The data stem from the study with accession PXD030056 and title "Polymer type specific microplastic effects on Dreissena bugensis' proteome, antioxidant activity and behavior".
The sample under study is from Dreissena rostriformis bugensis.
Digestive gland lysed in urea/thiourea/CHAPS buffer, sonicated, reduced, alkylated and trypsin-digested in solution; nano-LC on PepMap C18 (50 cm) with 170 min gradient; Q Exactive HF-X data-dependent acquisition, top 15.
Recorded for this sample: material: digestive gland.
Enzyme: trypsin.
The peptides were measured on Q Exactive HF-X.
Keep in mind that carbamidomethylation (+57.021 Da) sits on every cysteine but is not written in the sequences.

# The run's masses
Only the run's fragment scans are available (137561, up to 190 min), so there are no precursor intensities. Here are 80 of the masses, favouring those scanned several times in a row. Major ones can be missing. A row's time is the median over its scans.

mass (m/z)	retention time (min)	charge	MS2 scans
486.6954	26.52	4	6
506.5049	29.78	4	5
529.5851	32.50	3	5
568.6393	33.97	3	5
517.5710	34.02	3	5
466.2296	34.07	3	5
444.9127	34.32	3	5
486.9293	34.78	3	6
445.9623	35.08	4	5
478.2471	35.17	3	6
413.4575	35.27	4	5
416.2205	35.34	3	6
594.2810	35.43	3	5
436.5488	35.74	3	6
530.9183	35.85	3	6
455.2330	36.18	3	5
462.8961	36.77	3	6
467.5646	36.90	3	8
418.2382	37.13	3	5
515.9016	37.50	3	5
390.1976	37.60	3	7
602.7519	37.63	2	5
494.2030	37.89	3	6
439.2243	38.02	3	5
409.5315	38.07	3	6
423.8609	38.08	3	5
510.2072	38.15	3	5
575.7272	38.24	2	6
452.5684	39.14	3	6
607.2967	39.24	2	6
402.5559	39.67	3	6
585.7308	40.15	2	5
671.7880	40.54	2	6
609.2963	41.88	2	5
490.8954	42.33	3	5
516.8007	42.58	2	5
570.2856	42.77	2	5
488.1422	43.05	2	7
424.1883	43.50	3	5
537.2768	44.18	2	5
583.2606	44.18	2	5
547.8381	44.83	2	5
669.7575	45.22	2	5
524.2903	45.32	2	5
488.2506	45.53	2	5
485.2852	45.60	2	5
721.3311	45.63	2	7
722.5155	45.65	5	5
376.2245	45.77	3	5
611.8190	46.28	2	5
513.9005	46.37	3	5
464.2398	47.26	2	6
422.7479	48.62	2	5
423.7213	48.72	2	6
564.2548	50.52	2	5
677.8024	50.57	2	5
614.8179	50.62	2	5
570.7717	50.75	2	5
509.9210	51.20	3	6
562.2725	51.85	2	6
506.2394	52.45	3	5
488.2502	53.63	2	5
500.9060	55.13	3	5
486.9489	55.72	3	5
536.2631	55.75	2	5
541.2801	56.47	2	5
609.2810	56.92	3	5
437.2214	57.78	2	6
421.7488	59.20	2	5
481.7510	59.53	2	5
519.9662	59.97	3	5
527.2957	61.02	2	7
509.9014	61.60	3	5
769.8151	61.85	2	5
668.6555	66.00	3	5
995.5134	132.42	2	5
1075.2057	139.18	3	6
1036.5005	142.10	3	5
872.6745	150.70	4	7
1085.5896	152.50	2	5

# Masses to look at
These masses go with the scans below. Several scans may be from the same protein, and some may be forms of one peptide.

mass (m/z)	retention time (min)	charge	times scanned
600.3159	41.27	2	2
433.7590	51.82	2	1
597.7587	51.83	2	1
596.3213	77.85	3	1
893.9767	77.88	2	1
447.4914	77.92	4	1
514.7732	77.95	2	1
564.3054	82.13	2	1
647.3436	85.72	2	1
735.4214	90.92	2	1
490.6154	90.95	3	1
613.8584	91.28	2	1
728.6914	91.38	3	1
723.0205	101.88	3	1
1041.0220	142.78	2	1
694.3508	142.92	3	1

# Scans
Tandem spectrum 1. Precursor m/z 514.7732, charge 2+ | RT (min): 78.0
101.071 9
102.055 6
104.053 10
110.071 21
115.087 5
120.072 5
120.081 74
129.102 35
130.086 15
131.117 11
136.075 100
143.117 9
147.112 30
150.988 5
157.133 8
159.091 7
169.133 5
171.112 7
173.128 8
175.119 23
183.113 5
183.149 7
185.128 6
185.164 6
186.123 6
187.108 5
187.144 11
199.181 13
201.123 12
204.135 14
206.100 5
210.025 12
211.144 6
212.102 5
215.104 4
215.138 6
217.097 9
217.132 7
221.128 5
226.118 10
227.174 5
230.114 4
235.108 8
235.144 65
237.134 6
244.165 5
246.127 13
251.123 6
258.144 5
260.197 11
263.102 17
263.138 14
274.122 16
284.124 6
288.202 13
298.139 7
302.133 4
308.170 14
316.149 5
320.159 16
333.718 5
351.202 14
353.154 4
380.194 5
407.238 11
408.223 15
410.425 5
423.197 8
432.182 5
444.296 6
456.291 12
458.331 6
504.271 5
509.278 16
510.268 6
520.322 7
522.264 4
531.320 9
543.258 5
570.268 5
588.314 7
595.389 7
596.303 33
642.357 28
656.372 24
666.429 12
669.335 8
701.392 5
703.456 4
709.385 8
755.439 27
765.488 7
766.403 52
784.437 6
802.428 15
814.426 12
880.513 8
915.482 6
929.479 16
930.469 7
Explained peaks:
120.081,imm F
129.102,y1-18
130.086,y1-17
136.075,imm Y
147.112,y1
186.123,y2-18
187.108,y2-17
204.135,y2
235.144,a2
258.144,internal GIS
263.138,b2
320.159,b3
351.202,y3
408.223,y4
596.303,y6
709.385,y7
766.403,y8
929.479,y9
ID: VYGISTGFGK
P(correct): 0.99
Alternatives: none close
From: Histidine ammonia-lyase (DPMN_004066, A0A9D4RT81, Dreissena polymorpha)

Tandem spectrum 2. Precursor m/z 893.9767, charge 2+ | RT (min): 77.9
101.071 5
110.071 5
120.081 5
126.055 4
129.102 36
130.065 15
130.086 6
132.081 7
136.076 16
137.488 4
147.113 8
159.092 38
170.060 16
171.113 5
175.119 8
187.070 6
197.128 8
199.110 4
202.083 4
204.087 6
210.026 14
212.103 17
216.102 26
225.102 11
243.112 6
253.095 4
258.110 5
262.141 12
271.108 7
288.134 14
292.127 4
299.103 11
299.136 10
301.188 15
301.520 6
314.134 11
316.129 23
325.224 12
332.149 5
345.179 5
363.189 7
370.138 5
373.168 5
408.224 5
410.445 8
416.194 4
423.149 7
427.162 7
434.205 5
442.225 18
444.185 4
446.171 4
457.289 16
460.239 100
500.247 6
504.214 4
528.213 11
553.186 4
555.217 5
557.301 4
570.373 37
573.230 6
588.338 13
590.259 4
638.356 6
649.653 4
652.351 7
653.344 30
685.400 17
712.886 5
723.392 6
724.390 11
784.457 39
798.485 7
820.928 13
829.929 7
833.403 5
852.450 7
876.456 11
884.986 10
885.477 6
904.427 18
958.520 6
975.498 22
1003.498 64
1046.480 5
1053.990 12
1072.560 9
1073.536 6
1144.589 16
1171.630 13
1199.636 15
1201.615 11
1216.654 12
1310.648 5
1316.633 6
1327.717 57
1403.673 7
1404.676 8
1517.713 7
Explained peaks:
120.081,imm F
129.102,y1-18
130.086,y1-17
147.113,y1
159.092,imm W
262.141,y2
314.134,internal PTD
325.224,internal PVK
345.179,y3-18
363.189,y3
442.225,y4-18
460.239,y4
500.247,b4
588.338,y5
638.356,internal PVKPTD
712.886,b12(2+)
784.457,y7
820.928,b14(2+)
833.403,b6
884.986,prec-18(2+)
885.477,prec-17(2+)
904.427,b7
1003.498,b8
1171.630,a10
1199.636,b10
1327.717,b11
ID: VRDEWFAVPVKPTDK
P(correct): 0.99
Alternatives: none close
From: Histidine ammonia-lyase (DPMN_004066, A0A9D4RT81, Dreissena polymorpha)

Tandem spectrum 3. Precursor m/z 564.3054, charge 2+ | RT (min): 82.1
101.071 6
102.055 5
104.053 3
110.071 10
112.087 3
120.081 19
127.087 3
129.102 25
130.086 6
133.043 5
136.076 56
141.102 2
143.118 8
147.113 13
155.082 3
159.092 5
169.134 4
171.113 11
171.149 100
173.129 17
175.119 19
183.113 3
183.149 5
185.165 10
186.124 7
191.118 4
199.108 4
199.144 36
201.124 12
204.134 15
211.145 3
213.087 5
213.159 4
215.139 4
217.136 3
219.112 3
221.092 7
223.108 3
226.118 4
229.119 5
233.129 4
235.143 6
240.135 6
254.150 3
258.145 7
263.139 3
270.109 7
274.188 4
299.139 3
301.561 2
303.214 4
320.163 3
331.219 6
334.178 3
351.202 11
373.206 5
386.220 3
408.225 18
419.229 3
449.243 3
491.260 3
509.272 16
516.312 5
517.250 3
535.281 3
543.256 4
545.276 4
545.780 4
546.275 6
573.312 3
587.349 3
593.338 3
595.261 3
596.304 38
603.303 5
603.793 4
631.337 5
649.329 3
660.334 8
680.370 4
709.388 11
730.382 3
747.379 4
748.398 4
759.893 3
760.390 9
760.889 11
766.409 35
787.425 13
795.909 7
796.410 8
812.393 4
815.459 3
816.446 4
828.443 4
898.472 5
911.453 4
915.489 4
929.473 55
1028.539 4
Compared with scan 1, this peptide measures about 99.06 Da heavier. The peaks in common include that scan's y1, y2, y3, y4, y6, y7, y8 and y9. Moved by the same mass: scan 1's b3 to 419.229 (b4 here).
Explained peaks:
120.081,imm F
129.102,y1-18
130.086,y1-17
136.076,imm Y
143.118,internal GI-28
147.113,y1
171.113,internal GI
171.149,a2
173.129,internal IS-28
183.113,internal IS-18
186.124,y2-18
199.144,b2
201.124,internal IS
204.134,y2
221.092,internal YG
235.143,internal VY-28
240.135,internal GIS-18
258.145,internal GIS
263.139,internal VY
320.163,internal VYG
334.178,y3-17
351.202,y3
408.225,y4
419.229,b4
491.260,y5-18
509.272,y5
596.304,y6
709.388,y7
748.398,y8-18
766.409,y8
929.473,y9
1028.539,y10
ID: VVYGISTGFGK
P(correct): 0.99
Alternatives: none close
From: Histidine ammonia-lyase (DPMN_004066, A0A9D4RT81, Dreissena polymorpha)

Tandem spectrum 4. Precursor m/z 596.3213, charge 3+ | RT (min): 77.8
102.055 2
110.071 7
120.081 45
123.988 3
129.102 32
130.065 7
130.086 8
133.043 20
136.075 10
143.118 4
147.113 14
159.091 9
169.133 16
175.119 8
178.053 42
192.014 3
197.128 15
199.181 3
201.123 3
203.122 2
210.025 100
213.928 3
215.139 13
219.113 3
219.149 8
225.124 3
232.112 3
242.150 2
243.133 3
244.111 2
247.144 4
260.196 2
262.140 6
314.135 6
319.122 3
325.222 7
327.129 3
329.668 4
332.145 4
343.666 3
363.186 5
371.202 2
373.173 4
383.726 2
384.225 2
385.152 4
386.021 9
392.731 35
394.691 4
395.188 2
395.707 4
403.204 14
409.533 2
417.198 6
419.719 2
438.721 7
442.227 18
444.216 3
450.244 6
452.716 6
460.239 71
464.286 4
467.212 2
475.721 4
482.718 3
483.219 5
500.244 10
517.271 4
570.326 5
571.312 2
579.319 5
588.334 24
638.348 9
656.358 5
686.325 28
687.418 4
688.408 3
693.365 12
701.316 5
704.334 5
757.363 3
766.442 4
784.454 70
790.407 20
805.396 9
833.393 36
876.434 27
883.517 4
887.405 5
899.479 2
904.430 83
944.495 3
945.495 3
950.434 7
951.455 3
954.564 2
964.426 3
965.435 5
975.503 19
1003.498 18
The same neutral mass as scan 2, at another charge and at about the same time. Shared peaks include scan 2's b7, b8, y1, y2, y3, y4, y5 and y7.
Explained peaks:
102.055,imm E
120.081,b2-17(2+)
129.102,y1-18
130.086,y1-17
147.113,y1
159.091,imm W
169.133,internal VP-28
197.128,internal VP
219.113,internal FA
262.140,y2
314.135,internal PTD
325.222,internal PVK
343.666,b5(2+)
363.186,y3
371.202,b3
383.726,y7-18(2+)
392.731,y7(2+)
417.198,b6(2+)
442.227,y4-18
452.716,b7(2+)
460.239,y4
483.219,b4-17
500.244,b4
570.326,y5-18
571.312,y5-17
588.334,y5
638.348,internal PVKPTD
686.325,b5
766.442,y7-18
784.454,y7
805.396,a6
833.393,b6
876.434,a7
883.517,y8
887.405,b7-17
904.430,b7
954.564,y9
975.503,a8
1003.498,b8
ID: VRDEWFAVPVKPTDK
P(correct): 0.99
Alternatives: none close
From: Histidine ammonia-lyase (DPMN_004066, A0A9D4RT81, Dreissena polymorpha)

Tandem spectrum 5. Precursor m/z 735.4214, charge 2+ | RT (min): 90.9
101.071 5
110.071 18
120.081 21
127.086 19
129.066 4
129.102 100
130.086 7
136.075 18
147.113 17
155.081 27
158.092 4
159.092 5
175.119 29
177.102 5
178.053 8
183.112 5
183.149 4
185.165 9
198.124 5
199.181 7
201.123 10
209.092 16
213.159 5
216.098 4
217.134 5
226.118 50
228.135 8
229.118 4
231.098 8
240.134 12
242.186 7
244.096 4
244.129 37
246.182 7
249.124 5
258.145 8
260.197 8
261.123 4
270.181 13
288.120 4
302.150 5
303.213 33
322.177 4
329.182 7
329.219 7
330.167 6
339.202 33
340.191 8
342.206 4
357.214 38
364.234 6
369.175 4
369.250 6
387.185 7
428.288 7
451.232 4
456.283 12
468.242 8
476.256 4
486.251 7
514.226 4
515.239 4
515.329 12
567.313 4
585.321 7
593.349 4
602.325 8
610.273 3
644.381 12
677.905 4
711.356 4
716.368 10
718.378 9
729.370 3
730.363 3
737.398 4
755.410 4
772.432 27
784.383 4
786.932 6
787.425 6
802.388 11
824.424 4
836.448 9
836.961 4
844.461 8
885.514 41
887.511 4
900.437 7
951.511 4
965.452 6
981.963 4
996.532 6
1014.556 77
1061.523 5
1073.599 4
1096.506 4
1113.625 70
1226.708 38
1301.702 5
Explained peaks:
101.071,imm Q
158.092,y1-17
175.119,y1
185.165,internal LV-28
201.123,internal VE-28
213.159,internal LV
226.118,b2-18
228.135,internal NL
229.118,internal VE
242.186,internal KL
244.129,b2
329.219,a3
339.202,b3-18
357.214,b3
428.288,a4
456.283,b4
515.329,y4
567.313,b5-18
585.321,b5
677.905,y11(2+)
755.410,y6-17
772.432,y6
885.514,y7
1014.556,y8
1113.625,y9
1226.708,y10
ID: DKLVELQENLIR
P(correct): 0.99
Alternatives: none close
From: Histidine ammonia-lyase (DPMN_004066, A0A9D4RT81, Dreissena polymorpha)

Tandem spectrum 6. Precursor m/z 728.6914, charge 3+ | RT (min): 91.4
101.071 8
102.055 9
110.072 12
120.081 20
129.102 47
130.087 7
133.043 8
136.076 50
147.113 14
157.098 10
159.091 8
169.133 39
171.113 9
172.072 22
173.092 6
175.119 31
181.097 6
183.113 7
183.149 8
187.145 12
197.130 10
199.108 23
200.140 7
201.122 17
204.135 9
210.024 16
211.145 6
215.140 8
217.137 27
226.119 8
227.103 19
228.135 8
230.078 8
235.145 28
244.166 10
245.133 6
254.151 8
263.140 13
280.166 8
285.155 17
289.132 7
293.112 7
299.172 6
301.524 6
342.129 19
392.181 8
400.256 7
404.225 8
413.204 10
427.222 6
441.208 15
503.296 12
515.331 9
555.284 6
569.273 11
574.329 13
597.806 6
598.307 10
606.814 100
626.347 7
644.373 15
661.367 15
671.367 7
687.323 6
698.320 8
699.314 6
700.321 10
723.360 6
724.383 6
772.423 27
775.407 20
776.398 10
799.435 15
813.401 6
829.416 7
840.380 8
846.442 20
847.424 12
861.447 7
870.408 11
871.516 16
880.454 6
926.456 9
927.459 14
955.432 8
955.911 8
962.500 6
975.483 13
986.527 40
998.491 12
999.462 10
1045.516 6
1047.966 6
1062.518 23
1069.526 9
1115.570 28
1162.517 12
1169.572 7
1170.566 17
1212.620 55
Explained peaks:
102.055,imm E
120.081,imm F
129.102,y1-18
130.087,y1-17
136.076,imm Y
147.113,y1
204.135,y2
235.145,a2
245.133,b2-18
263.140,b2
392.181,b3
400.256,y4
555.284,y9(2+)
687.323,y11(2+)
799.435,y7
962.500,y8
ID: VYEVATFYTM[+15.9949]YNREPVGK isolated at M+1
P(correct): 0.90
Alternatives: none close
From: NADH dehydrogenase [ubiquinone] flavoprotein 2, mitochondrial (DPMN_173820, A0A9D4E4V0, Dreissena polymorpha)

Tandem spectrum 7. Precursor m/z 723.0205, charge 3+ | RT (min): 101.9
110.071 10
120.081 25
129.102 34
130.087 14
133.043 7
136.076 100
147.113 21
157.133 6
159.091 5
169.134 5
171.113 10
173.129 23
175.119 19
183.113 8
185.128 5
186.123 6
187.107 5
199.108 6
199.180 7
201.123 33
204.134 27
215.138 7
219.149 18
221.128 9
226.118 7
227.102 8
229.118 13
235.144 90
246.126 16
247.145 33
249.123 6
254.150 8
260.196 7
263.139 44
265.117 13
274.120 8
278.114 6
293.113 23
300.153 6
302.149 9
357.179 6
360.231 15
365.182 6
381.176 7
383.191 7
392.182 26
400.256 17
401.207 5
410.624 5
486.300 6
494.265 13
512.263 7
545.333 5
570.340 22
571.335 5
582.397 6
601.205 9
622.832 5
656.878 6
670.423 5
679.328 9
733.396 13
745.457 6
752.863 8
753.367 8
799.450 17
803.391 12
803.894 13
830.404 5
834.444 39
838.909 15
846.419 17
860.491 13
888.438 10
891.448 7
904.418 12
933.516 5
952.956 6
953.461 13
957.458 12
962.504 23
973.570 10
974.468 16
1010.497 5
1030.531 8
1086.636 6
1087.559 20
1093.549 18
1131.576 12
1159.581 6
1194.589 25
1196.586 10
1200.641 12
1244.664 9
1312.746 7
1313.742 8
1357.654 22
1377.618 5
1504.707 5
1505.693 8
Explained peaks:
120.081,imm F
129.102,y1-18
130.087,y1-17
136.076,imm Y
147.113,y1
171.113,internal VA
186.123,y2-18
187.107,y2-17
199.108,internal EP-28
201.123,internal EV-28
204.134,y2
221.128,internal TF-28
227.102,internal EP
229.118,internal EV
235.144,a2
249.123,internal TF
254.150,internal PVG
263.139,b2
265.117,internal YT
278.114,internal YN
293.113,internal YE
300.153,internal EVA
383.191,internal EPVG
392.182,b3
400.256,y4
512.263,y5-17
679.328,y11(2+)
752.863,y12(2+)
753.367,y12(2+) 13C
799.450,y7
803.391,y13(2+)
803.894,y13(2+) 13C
830.404,y14-17(2+)
838.909,y14(2+)
888.438,y15(2+)
952.956,y16(2+)
953.461,y16(2+) 13C
962.504,y8
1093.549,y9
1194.589,y10
1357.654,y11
1504.707,y12
ID: VYEVATFYTMYNREPVGK
P(correct): 0.99
Alternatives: none close
From: NADH dehydrogenase [ubiquinone] flavoprotein 2, mitochondrial (DPMN_173820, A0A9D4E4V0, Dreissena polymorpha)

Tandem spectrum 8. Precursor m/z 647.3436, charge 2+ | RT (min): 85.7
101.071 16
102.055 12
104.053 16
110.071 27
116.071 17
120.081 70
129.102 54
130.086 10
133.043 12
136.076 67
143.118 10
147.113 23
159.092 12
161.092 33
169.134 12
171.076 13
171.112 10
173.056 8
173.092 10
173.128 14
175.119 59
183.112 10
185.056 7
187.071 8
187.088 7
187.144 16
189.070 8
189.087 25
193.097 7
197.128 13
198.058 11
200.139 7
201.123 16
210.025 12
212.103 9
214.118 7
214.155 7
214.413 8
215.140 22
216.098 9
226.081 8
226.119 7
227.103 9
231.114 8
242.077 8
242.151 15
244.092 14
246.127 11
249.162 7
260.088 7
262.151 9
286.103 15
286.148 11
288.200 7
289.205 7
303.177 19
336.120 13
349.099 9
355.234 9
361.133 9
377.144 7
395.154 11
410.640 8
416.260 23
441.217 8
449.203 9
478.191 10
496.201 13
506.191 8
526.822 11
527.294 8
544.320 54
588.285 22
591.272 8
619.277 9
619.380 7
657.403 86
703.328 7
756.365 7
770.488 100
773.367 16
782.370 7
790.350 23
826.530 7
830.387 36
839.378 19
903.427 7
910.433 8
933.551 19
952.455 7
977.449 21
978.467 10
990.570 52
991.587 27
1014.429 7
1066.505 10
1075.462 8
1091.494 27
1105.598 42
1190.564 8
Explained peaks:
101.071,imm Q
136.076,imm Y
161.092,a2
171.076,b2-18
175.119,y1
189.087,b2
242.077,internal SDG-18
260.088,internal SDG
286.103,b3-18
286.148,y2-17
303.177,y2
336.120,internal DGY
355.234,internal LLQ
361.133,b4
416.260,y3
449.203,internal DGYL
506.191,b5-18
527.294,y4-17
544.320,y4
619.277,b6-18
657.403,y5
770.488,y6
933.551,y7
990.570,y8
1105.598,y9
ID: TSDGYLLQIQR
P(correct): 0.99
Alternatives: none close
From: Lipase (DPMN_032958, A0A9D4M643, Dreissena polymorpha)

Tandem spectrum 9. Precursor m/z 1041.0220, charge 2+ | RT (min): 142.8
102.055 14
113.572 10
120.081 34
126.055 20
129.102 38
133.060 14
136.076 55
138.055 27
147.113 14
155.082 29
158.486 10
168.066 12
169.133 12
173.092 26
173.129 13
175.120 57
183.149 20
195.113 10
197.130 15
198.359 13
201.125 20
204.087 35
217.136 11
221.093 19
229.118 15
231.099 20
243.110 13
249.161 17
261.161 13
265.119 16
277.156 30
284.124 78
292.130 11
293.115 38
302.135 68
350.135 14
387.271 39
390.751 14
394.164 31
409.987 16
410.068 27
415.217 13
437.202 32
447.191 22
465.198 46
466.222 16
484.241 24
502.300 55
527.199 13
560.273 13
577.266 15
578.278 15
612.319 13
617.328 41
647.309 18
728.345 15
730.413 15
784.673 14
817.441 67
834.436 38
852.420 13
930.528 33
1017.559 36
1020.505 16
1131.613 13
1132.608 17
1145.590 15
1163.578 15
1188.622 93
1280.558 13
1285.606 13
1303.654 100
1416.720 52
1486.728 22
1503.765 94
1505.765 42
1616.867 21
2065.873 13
Explained peaks:
102.055,imm E
136.076,imm Y
155.082,b2-18
173.092,b2
173.129,internal LS-28
175.120,y1
201.125,internal LS
229.118,internal LD
231.099,internal TE
249.161,internal YL-28
265.119,internal EY-28
277.156,internal YL
284.124,b3-18
293.115,internal EY
302.135,b3
387.271,y3
394.164,internal TEY
437.202,a4
447.191,b4-18
465.198,b4
502.300,y4
560.273,b5-18
578.278,b5
617.328,y5
647.309,b6-18
730.413,y6
817.441,y7
930.528,y8
1017.559,y9
1131.613,y10
1132.608,y10 13C
1188.622,y11
1303.654,y12
1416.720,y13
1486.728,y14-17
1503.765,y14
1616.867,y15
ID: ATEYLSLDGNSLSIDDLVR
P(correct): 0.99
Alternatives: none close
From: Histidine ammonia-lyase (DPMN_004066, A0A9D4RT81, Dreissena polymorpha)

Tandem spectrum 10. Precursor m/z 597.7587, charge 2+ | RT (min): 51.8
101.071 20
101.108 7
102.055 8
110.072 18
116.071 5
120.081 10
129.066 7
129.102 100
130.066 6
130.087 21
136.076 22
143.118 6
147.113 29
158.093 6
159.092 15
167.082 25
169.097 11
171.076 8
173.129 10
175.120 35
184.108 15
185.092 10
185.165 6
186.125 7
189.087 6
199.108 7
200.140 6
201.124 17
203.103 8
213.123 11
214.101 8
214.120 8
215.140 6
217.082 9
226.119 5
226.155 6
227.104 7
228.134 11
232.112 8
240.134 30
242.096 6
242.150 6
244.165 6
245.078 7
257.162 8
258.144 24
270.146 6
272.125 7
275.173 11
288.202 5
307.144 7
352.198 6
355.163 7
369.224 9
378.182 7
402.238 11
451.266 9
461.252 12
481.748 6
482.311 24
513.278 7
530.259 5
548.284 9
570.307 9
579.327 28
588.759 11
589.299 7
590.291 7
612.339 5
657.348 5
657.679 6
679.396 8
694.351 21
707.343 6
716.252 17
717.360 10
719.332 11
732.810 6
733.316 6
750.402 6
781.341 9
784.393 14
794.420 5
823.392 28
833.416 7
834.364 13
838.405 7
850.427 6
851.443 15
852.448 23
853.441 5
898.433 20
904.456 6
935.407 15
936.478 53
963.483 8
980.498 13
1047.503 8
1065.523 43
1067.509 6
Explained peaks:
101.071,a1
101.108,imm K
102.055,imm E
129.102,y1-18
130.087,y1-17
147.113,y1
159.092,imm W
232.112,a2
242.096,b2-18
257.162,y2-18
258.144,y2-17
275.173,y2
461.252,y3
588.759,prec-18(2+)
590.291,y4
716.252,b6-18
719.332,y5
834.364,y6
935.407,y7
ID: QMTDEEWQK
P(correct): 0.99
Alternatives: none close
From: Uncharacterized protein (DPMN_078473, A0A9D3YMR5, Dreissena polymorpha)

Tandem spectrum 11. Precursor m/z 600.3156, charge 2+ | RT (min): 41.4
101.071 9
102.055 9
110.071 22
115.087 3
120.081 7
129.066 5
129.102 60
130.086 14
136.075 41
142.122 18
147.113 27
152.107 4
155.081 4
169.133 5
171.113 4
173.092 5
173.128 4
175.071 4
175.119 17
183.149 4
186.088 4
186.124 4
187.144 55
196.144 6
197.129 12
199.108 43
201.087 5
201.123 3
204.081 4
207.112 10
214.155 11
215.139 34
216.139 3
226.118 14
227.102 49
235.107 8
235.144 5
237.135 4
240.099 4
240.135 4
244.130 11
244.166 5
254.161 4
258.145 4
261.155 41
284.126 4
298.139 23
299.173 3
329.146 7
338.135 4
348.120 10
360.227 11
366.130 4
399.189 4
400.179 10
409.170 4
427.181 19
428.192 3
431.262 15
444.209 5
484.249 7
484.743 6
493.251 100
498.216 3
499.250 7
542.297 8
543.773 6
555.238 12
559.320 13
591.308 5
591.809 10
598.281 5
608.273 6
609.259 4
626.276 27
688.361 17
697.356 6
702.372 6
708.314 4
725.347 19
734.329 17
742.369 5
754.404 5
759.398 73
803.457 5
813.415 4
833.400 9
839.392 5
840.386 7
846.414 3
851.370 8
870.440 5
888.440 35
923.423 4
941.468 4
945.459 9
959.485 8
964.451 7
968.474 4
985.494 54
Explained peaks:
101.071,imm Q
102.055,imm E
129.102,y1-18
130.086,y1-17
147.113,y1
171.113,internal AV
173.092,internal EA-28
187.144,a2
197.129,b2-18
199.108,internal TP
201.087,internal EA
215.139,b2
227.102,internal PE
244.130,y2-17
261.155,y2
298.139,internal PEA
299.173,internal QAV
329.146,internal AEQ
360.227,y3
399.189,internal TPEA
400.179,internal AEQA
427.181,internal PEAE
431.262,y4
484.249,y9-18(2+)
493.251,y9(2+)
542.297,y5-17
543.773,y10(2+)
555.238,internal PEAEQ
559.320,y5
591.308,prec-18(2+)
591.809,prec-17(2+)
626.276,internal PEAEQA
688.361,y6
742.369,y7-17
759.398,y7
888.440,y8
968.474,y9-17
985.494,y9
ID: LTPEAEQAVNK
P(correct): 0.99
Alternatives: none close
From: Histidine ammonia-lyase (DPMN_004066, A0A9D4RT81, Dreissena polymorpha)

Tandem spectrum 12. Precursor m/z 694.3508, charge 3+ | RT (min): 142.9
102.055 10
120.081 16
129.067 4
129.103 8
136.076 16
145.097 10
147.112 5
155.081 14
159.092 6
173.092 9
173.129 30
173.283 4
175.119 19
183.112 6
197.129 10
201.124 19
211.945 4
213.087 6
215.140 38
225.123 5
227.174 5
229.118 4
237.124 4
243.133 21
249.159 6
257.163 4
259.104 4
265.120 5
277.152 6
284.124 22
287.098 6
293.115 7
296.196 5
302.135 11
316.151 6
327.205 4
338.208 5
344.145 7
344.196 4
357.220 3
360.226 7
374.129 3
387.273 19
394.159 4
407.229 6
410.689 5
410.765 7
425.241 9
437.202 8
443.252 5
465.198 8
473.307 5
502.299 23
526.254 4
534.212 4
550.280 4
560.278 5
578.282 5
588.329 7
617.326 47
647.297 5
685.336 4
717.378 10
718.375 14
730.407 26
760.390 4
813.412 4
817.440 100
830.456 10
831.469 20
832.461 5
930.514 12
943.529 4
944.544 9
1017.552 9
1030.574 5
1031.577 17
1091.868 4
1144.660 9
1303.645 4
The same neutral mass as scan 9, at another charge and at about the same time. Recurring here: that scan's y3, y4, y5, y6, y7, y8, y9 and y12.
Explained peaks:
102.055,imm E
136.076,imm Y
145.097,a2
155.081,b2-18
173.092,b2
173.129,internal LS-28
175.119,y1
183.112,internal LS-18
201.124,internal LS
229.118,internal LD
249.159,internal YL-28
257.163,y2-17
259.104,internal GNS
265.120,internal EY-28
277.152,internal YL
284.124,b3-18
287.098,internal DGN
293.115,internal EY
302.135,b3
316.151,internal SLD
344.145,internal IDD
374.129,internal DGNS
387.273,y3
394.159,internal TEY
437.202,a4
465.198,b4
502.299,y4
560.278,b5-18
578.282,b5
617.326,y5
647.297,b6-18
730.407,y6
760.390,b7-18
817.440,y7
930.514,y8
1017.552,y9
1303.645,y12
ID: ATEYLSLDGNSLSIDDLVR
P(correct): 0.99
Alternatives: none close
From: Histidine ammonia-lyase (DPMN_004066, A0A9D4RT81, Dreissena polymorpha)
Likely interfering peptide: EILSLIEDLNVK [z=2] - y1 147.112, b2 243.133, y3 360.226, b4 443.252, y4 473.307, y6 717.378, y9 1030.574

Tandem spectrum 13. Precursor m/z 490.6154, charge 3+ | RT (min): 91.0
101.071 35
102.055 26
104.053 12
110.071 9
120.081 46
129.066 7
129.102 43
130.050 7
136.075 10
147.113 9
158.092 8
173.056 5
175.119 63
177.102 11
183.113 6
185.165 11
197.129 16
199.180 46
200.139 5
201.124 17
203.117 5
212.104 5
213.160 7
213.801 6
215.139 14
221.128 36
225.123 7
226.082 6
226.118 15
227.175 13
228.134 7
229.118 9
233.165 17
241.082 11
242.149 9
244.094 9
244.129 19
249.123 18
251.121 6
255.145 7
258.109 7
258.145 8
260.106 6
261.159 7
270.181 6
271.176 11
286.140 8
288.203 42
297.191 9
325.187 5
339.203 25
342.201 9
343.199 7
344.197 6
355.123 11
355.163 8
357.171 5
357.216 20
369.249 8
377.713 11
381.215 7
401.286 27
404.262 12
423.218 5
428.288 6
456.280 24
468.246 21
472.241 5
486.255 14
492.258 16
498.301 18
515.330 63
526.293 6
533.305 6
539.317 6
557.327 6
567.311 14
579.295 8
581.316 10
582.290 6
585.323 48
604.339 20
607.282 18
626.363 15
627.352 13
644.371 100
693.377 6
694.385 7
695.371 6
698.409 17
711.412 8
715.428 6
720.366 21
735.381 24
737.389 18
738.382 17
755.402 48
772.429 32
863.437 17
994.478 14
The same neutral mass as scan 5, in a different charge state and at about the same time. Recurring here: scan 5's b2, b3, b4, b5, y1, y4 and y6.
Explained peaks:
101.071,imm Q
102.055,imm E
158.092,y1-17
175.119,y1
185.165,internal LV-28
199.180,internal LI-28
200.139,internal NL-28
201.124,internal VE-28
213.160,internal LV
226.082,internal EN-18
226.118,b2-18
227.175,internal LI
228.134,internal NL
229.118,internal VE
242.149,internal LQ
244.094,internal EN
244.129,b2
258.109,internal QE
271.176,y2-17
288.203,y2
339.203,b3-18
342.201,internal LVE
357.216,b3
377.713,y6-18(2+)
401.286,y3
428.288,a4
456.280,b4
498.301,y4-17
515.330,y4
557.327,a5
567.311,b5-18
585.323,b5
626.363,y5-18
644.371,y5
698.409,b6
755.402,y6-17
772.429,y6
ID: DKLVELQENLIR
P(correct): 0.99
Alternatives: none close
From: Histidine ammonia-lyase (DPMN_004066, A0A9D4RT81, Dreissena polymorpha)

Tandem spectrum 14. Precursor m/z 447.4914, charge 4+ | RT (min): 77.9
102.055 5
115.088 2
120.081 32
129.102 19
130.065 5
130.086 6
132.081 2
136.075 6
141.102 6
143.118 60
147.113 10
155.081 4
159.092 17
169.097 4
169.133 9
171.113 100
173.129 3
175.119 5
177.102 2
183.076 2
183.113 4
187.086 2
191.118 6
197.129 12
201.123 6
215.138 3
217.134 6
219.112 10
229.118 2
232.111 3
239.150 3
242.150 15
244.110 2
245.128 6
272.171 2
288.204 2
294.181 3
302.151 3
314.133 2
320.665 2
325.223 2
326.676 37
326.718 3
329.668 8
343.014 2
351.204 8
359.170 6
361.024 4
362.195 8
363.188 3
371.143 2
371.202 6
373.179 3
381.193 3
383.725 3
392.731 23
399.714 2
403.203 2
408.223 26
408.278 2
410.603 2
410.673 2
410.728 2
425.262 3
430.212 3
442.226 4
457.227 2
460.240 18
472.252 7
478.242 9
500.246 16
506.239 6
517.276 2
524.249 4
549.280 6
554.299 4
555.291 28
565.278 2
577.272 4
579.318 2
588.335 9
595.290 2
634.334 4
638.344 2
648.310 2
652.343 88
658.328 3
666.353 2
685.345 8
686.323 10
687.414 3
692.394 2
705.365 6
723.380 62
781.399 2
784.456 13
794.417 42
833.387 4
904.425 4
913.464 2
The same neutral mass as scan 2, in a different charge state and at about the same time. The peaks in common include that scan's b4, b6, b7, y1, y3, y4, y5 and y7.
Explained peaks:
102.055,imm E
120.081,b2-17(2+)
129.102,y1-18
130.086,y1-17
147.113,y1
159.092,imm W
177.102,b3-18(2+)
239.150,b2-17
363.188,y3
371.202,b3
383.725,y7-18(2+)
392.731,y7(2+)
442.226,y4-18
460.240,y4
472.252,a4
500.246,b4
588.335,y5
658.328,a5
686.323,b5
784.456,y7
833.387,b6
904.425,b7
ID: VRDEWFAVPVKPTDK
P(correct): 0.99
Alternatives: none close
From: Histidine ammonia-lyase (DPMN_004066, A0A9D4RT81, Dreissena polymorpha)

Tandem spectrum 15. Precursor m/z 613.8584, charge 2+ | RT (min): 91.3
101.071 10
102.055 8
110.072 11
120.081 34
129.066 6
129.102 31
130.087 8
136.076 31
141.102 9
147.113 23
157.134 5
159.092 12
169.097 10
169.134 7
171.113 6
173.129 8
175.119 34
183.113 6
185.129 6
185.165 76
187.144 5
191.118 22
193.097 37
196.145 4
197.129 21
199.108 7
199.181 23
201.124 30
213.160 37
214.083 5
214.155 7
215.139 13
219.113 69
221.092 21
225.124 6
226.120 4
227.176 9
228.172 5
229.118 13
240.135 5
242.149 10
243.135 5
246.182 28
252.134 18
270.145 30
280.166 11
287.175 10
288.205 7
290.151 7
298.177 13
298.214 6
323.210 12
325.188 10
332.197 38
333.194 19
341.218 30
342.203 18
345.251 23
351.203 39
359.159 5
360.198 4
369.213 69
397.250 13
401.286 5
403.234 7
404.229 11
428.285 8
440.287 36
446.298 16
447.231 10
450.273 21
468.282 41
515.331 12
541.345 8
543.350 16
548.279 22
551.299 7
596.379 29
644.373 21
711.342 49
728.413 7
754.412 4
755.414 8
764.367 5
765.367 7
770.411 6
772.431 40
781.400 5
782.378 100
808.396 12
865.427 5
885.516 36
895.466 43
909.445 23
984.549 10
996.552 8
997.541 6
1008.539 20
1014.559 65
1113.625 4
Against scan 13, the neutral mass is about 243.12 Da lighter. The peaks in common include scan 13's y1, y2, y3, y4, y5 and y6. Moved by the same mass: scan 13's b4 to 213.160 (b2 here), b5 to 342.203 (b3 here).
Explained peaks:
101.071,imm Q
102.055,imm E
175.119,y1
185.165,a2
213.160,b2
288.205,y2
341.218,internal NLI
342.203,b3
401.286,y3
515.331,y4
644.373,y5
772.431,y6
885.516,y7
996.552,y8-18
997.541,y8-17
1014.559,y8
1113.625,y9
ID: LVELQENLIR
P(correct): 0.99
Alternatives: none close
From: Histidine ammonia-lyase (DPMN_004066, A0A9D4RT81, Dreissena polymorpha)
Likely interfering peptide: FALIAYTSQGR [z=2] - b2 219.113, b3 332.197, y3 360.198, y4 447.231, y5 548.279, y6 711.342, y7 782.378, y8 895.466

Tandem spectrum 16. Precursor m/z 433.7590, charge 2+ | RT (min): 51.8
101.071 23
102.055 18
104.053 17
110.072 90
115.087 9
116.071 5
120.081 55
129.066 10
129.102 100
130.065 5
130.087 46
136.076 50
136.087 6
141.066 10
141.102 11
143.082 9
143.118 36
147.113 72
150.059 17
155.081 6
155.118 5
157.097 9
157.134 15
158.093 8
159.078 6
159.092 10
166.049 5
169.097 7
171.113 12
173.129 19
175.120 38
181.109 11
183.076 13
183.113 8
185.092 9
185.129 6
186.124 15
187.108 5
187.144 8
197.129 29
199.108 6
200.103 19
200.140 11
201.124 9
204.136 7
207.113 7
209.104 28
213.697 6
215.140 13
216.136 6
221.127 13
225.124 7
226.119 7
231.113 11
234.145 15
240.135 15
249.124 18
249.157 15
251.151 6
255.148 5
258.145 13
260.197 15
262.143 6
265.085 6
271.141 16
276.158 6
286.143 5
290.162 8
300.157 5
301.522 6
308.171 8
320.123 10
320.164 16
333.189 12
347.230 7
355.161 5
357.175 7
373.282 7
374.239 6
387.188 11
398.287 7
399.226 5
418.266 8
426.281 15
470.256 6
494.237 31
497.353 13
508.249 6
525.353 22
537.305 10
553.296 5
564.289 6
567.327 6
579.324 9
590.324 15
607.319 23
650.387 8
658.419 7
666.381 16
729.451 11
Explained peaks:
110.072,imm H
129.102,y1-18
130.087,y1-17
147.113,y1
181.109,a2
209.104,b2
260.197,y2
290.162,b3-18
300.157,internal ADL
308.171,b3
357.175,internal AVAD
373.282,y3
399.226,internal VADL
494.237,b5
579.324,a6
607.319,b6
658.419,y6
729.451,y7
ID: HAVADLLK
P(correct): 0.99
Alternatives: none close
From: NADH dehydrogenase [ubiquinone] flavoprotein 2, mitochondrial (DPMN_173820, A0A9D4E4V0, Dreissena polymorpha)

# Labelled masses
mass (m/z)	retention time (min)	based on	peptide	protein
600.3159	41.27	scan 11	LTPEAEQAVNK	Histidine ammonia-lyase (A0A9D4RT81)
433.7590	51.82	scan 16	HAVADLLK	NADH dehydrogenase [ubiquinone] flavoprotein 2, mitochondrial (A0A9D4E4V0)
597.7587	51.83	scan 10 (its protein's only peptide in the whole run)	QMTDEEWQK	Uncharacterized protein (A0A9D3YMR5) (rests on one peptide)
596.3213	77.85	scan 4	VRDEWFAVPVKPTDK	Histidine ammonia-lyase (A0A9D4RT81)
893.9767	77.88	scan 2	VRDEWFAVPVKPTDK	Histidine ammonia-lyase (A0A9D4RT81)
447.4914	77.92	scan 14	VRDEWFAVPVKPTDK	Histidine ammonia-lyase (A0A9D4RT81)
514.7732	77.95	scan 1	VYGISTGFGK	Histidine ammonia-lyase (A0A9D4RT81)
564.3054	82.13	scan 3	VVYGISTGFGK	Histidine ammonia-lyase (A0A9D4RT81)
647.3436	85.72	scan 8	TSDGYLLQIQR	Lipase (A0A9D4M643)
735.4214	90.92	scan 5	DKLVELQENLIR	Histidine ammonia-lyase (A0A9D4RT81)
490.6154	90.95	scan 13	DKLVELQENLIR	Histidine ammonia-lyase (A0A9D4RT81)
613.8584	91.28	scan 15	LVELQENLIR	Histidine ammonia-lyase (A0A9D4RT81)
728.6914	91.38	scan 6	VYEVATFYTM[+15.9949]YNREPVGK isolated at M+1	NADH dehydrogenase [ubiquinone] flavoprotein 2, mitochondrial (A0A9D4E4V0)
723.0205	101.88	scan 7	VYEVATFYTMYNREPVGK	NADH dehydrogenase [ubiquinone] flavoprotein 2, mitochondrial (A0A9D4E4V0)
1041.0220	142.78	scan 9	ATEYLSLDGNSLSIDDLVR	Histidine ammonia-lyase (A0A9D4RT81)
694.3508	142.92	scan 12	ATEYLSLDGNSLSIDDLVR	Histidine ammonia-lyase (A0A9D4RT81)

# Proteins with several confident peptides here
- Scans 1, 2, 3, 4, 5, 9, 11, 12, 13, 14 and 15: 7 peptides of Histidine ammonia-lyase (DPMN_004066, A0A9D4RT81, Dreissena polymorpha). These scans cover residues 7-21, 109-127, 137-147, 161-171 and 180-191 of its 659 residues.
- Scans 6, 7 and 16: 2 peptides of NADH dehydrogenase [ubiquinone] flavoprotein 2, mitochondrial (DPMN_173820, A0A9D4E4V0, Dreissena polymorpha). These scans cover residues 20-27 and 33-50 of its 175 residues.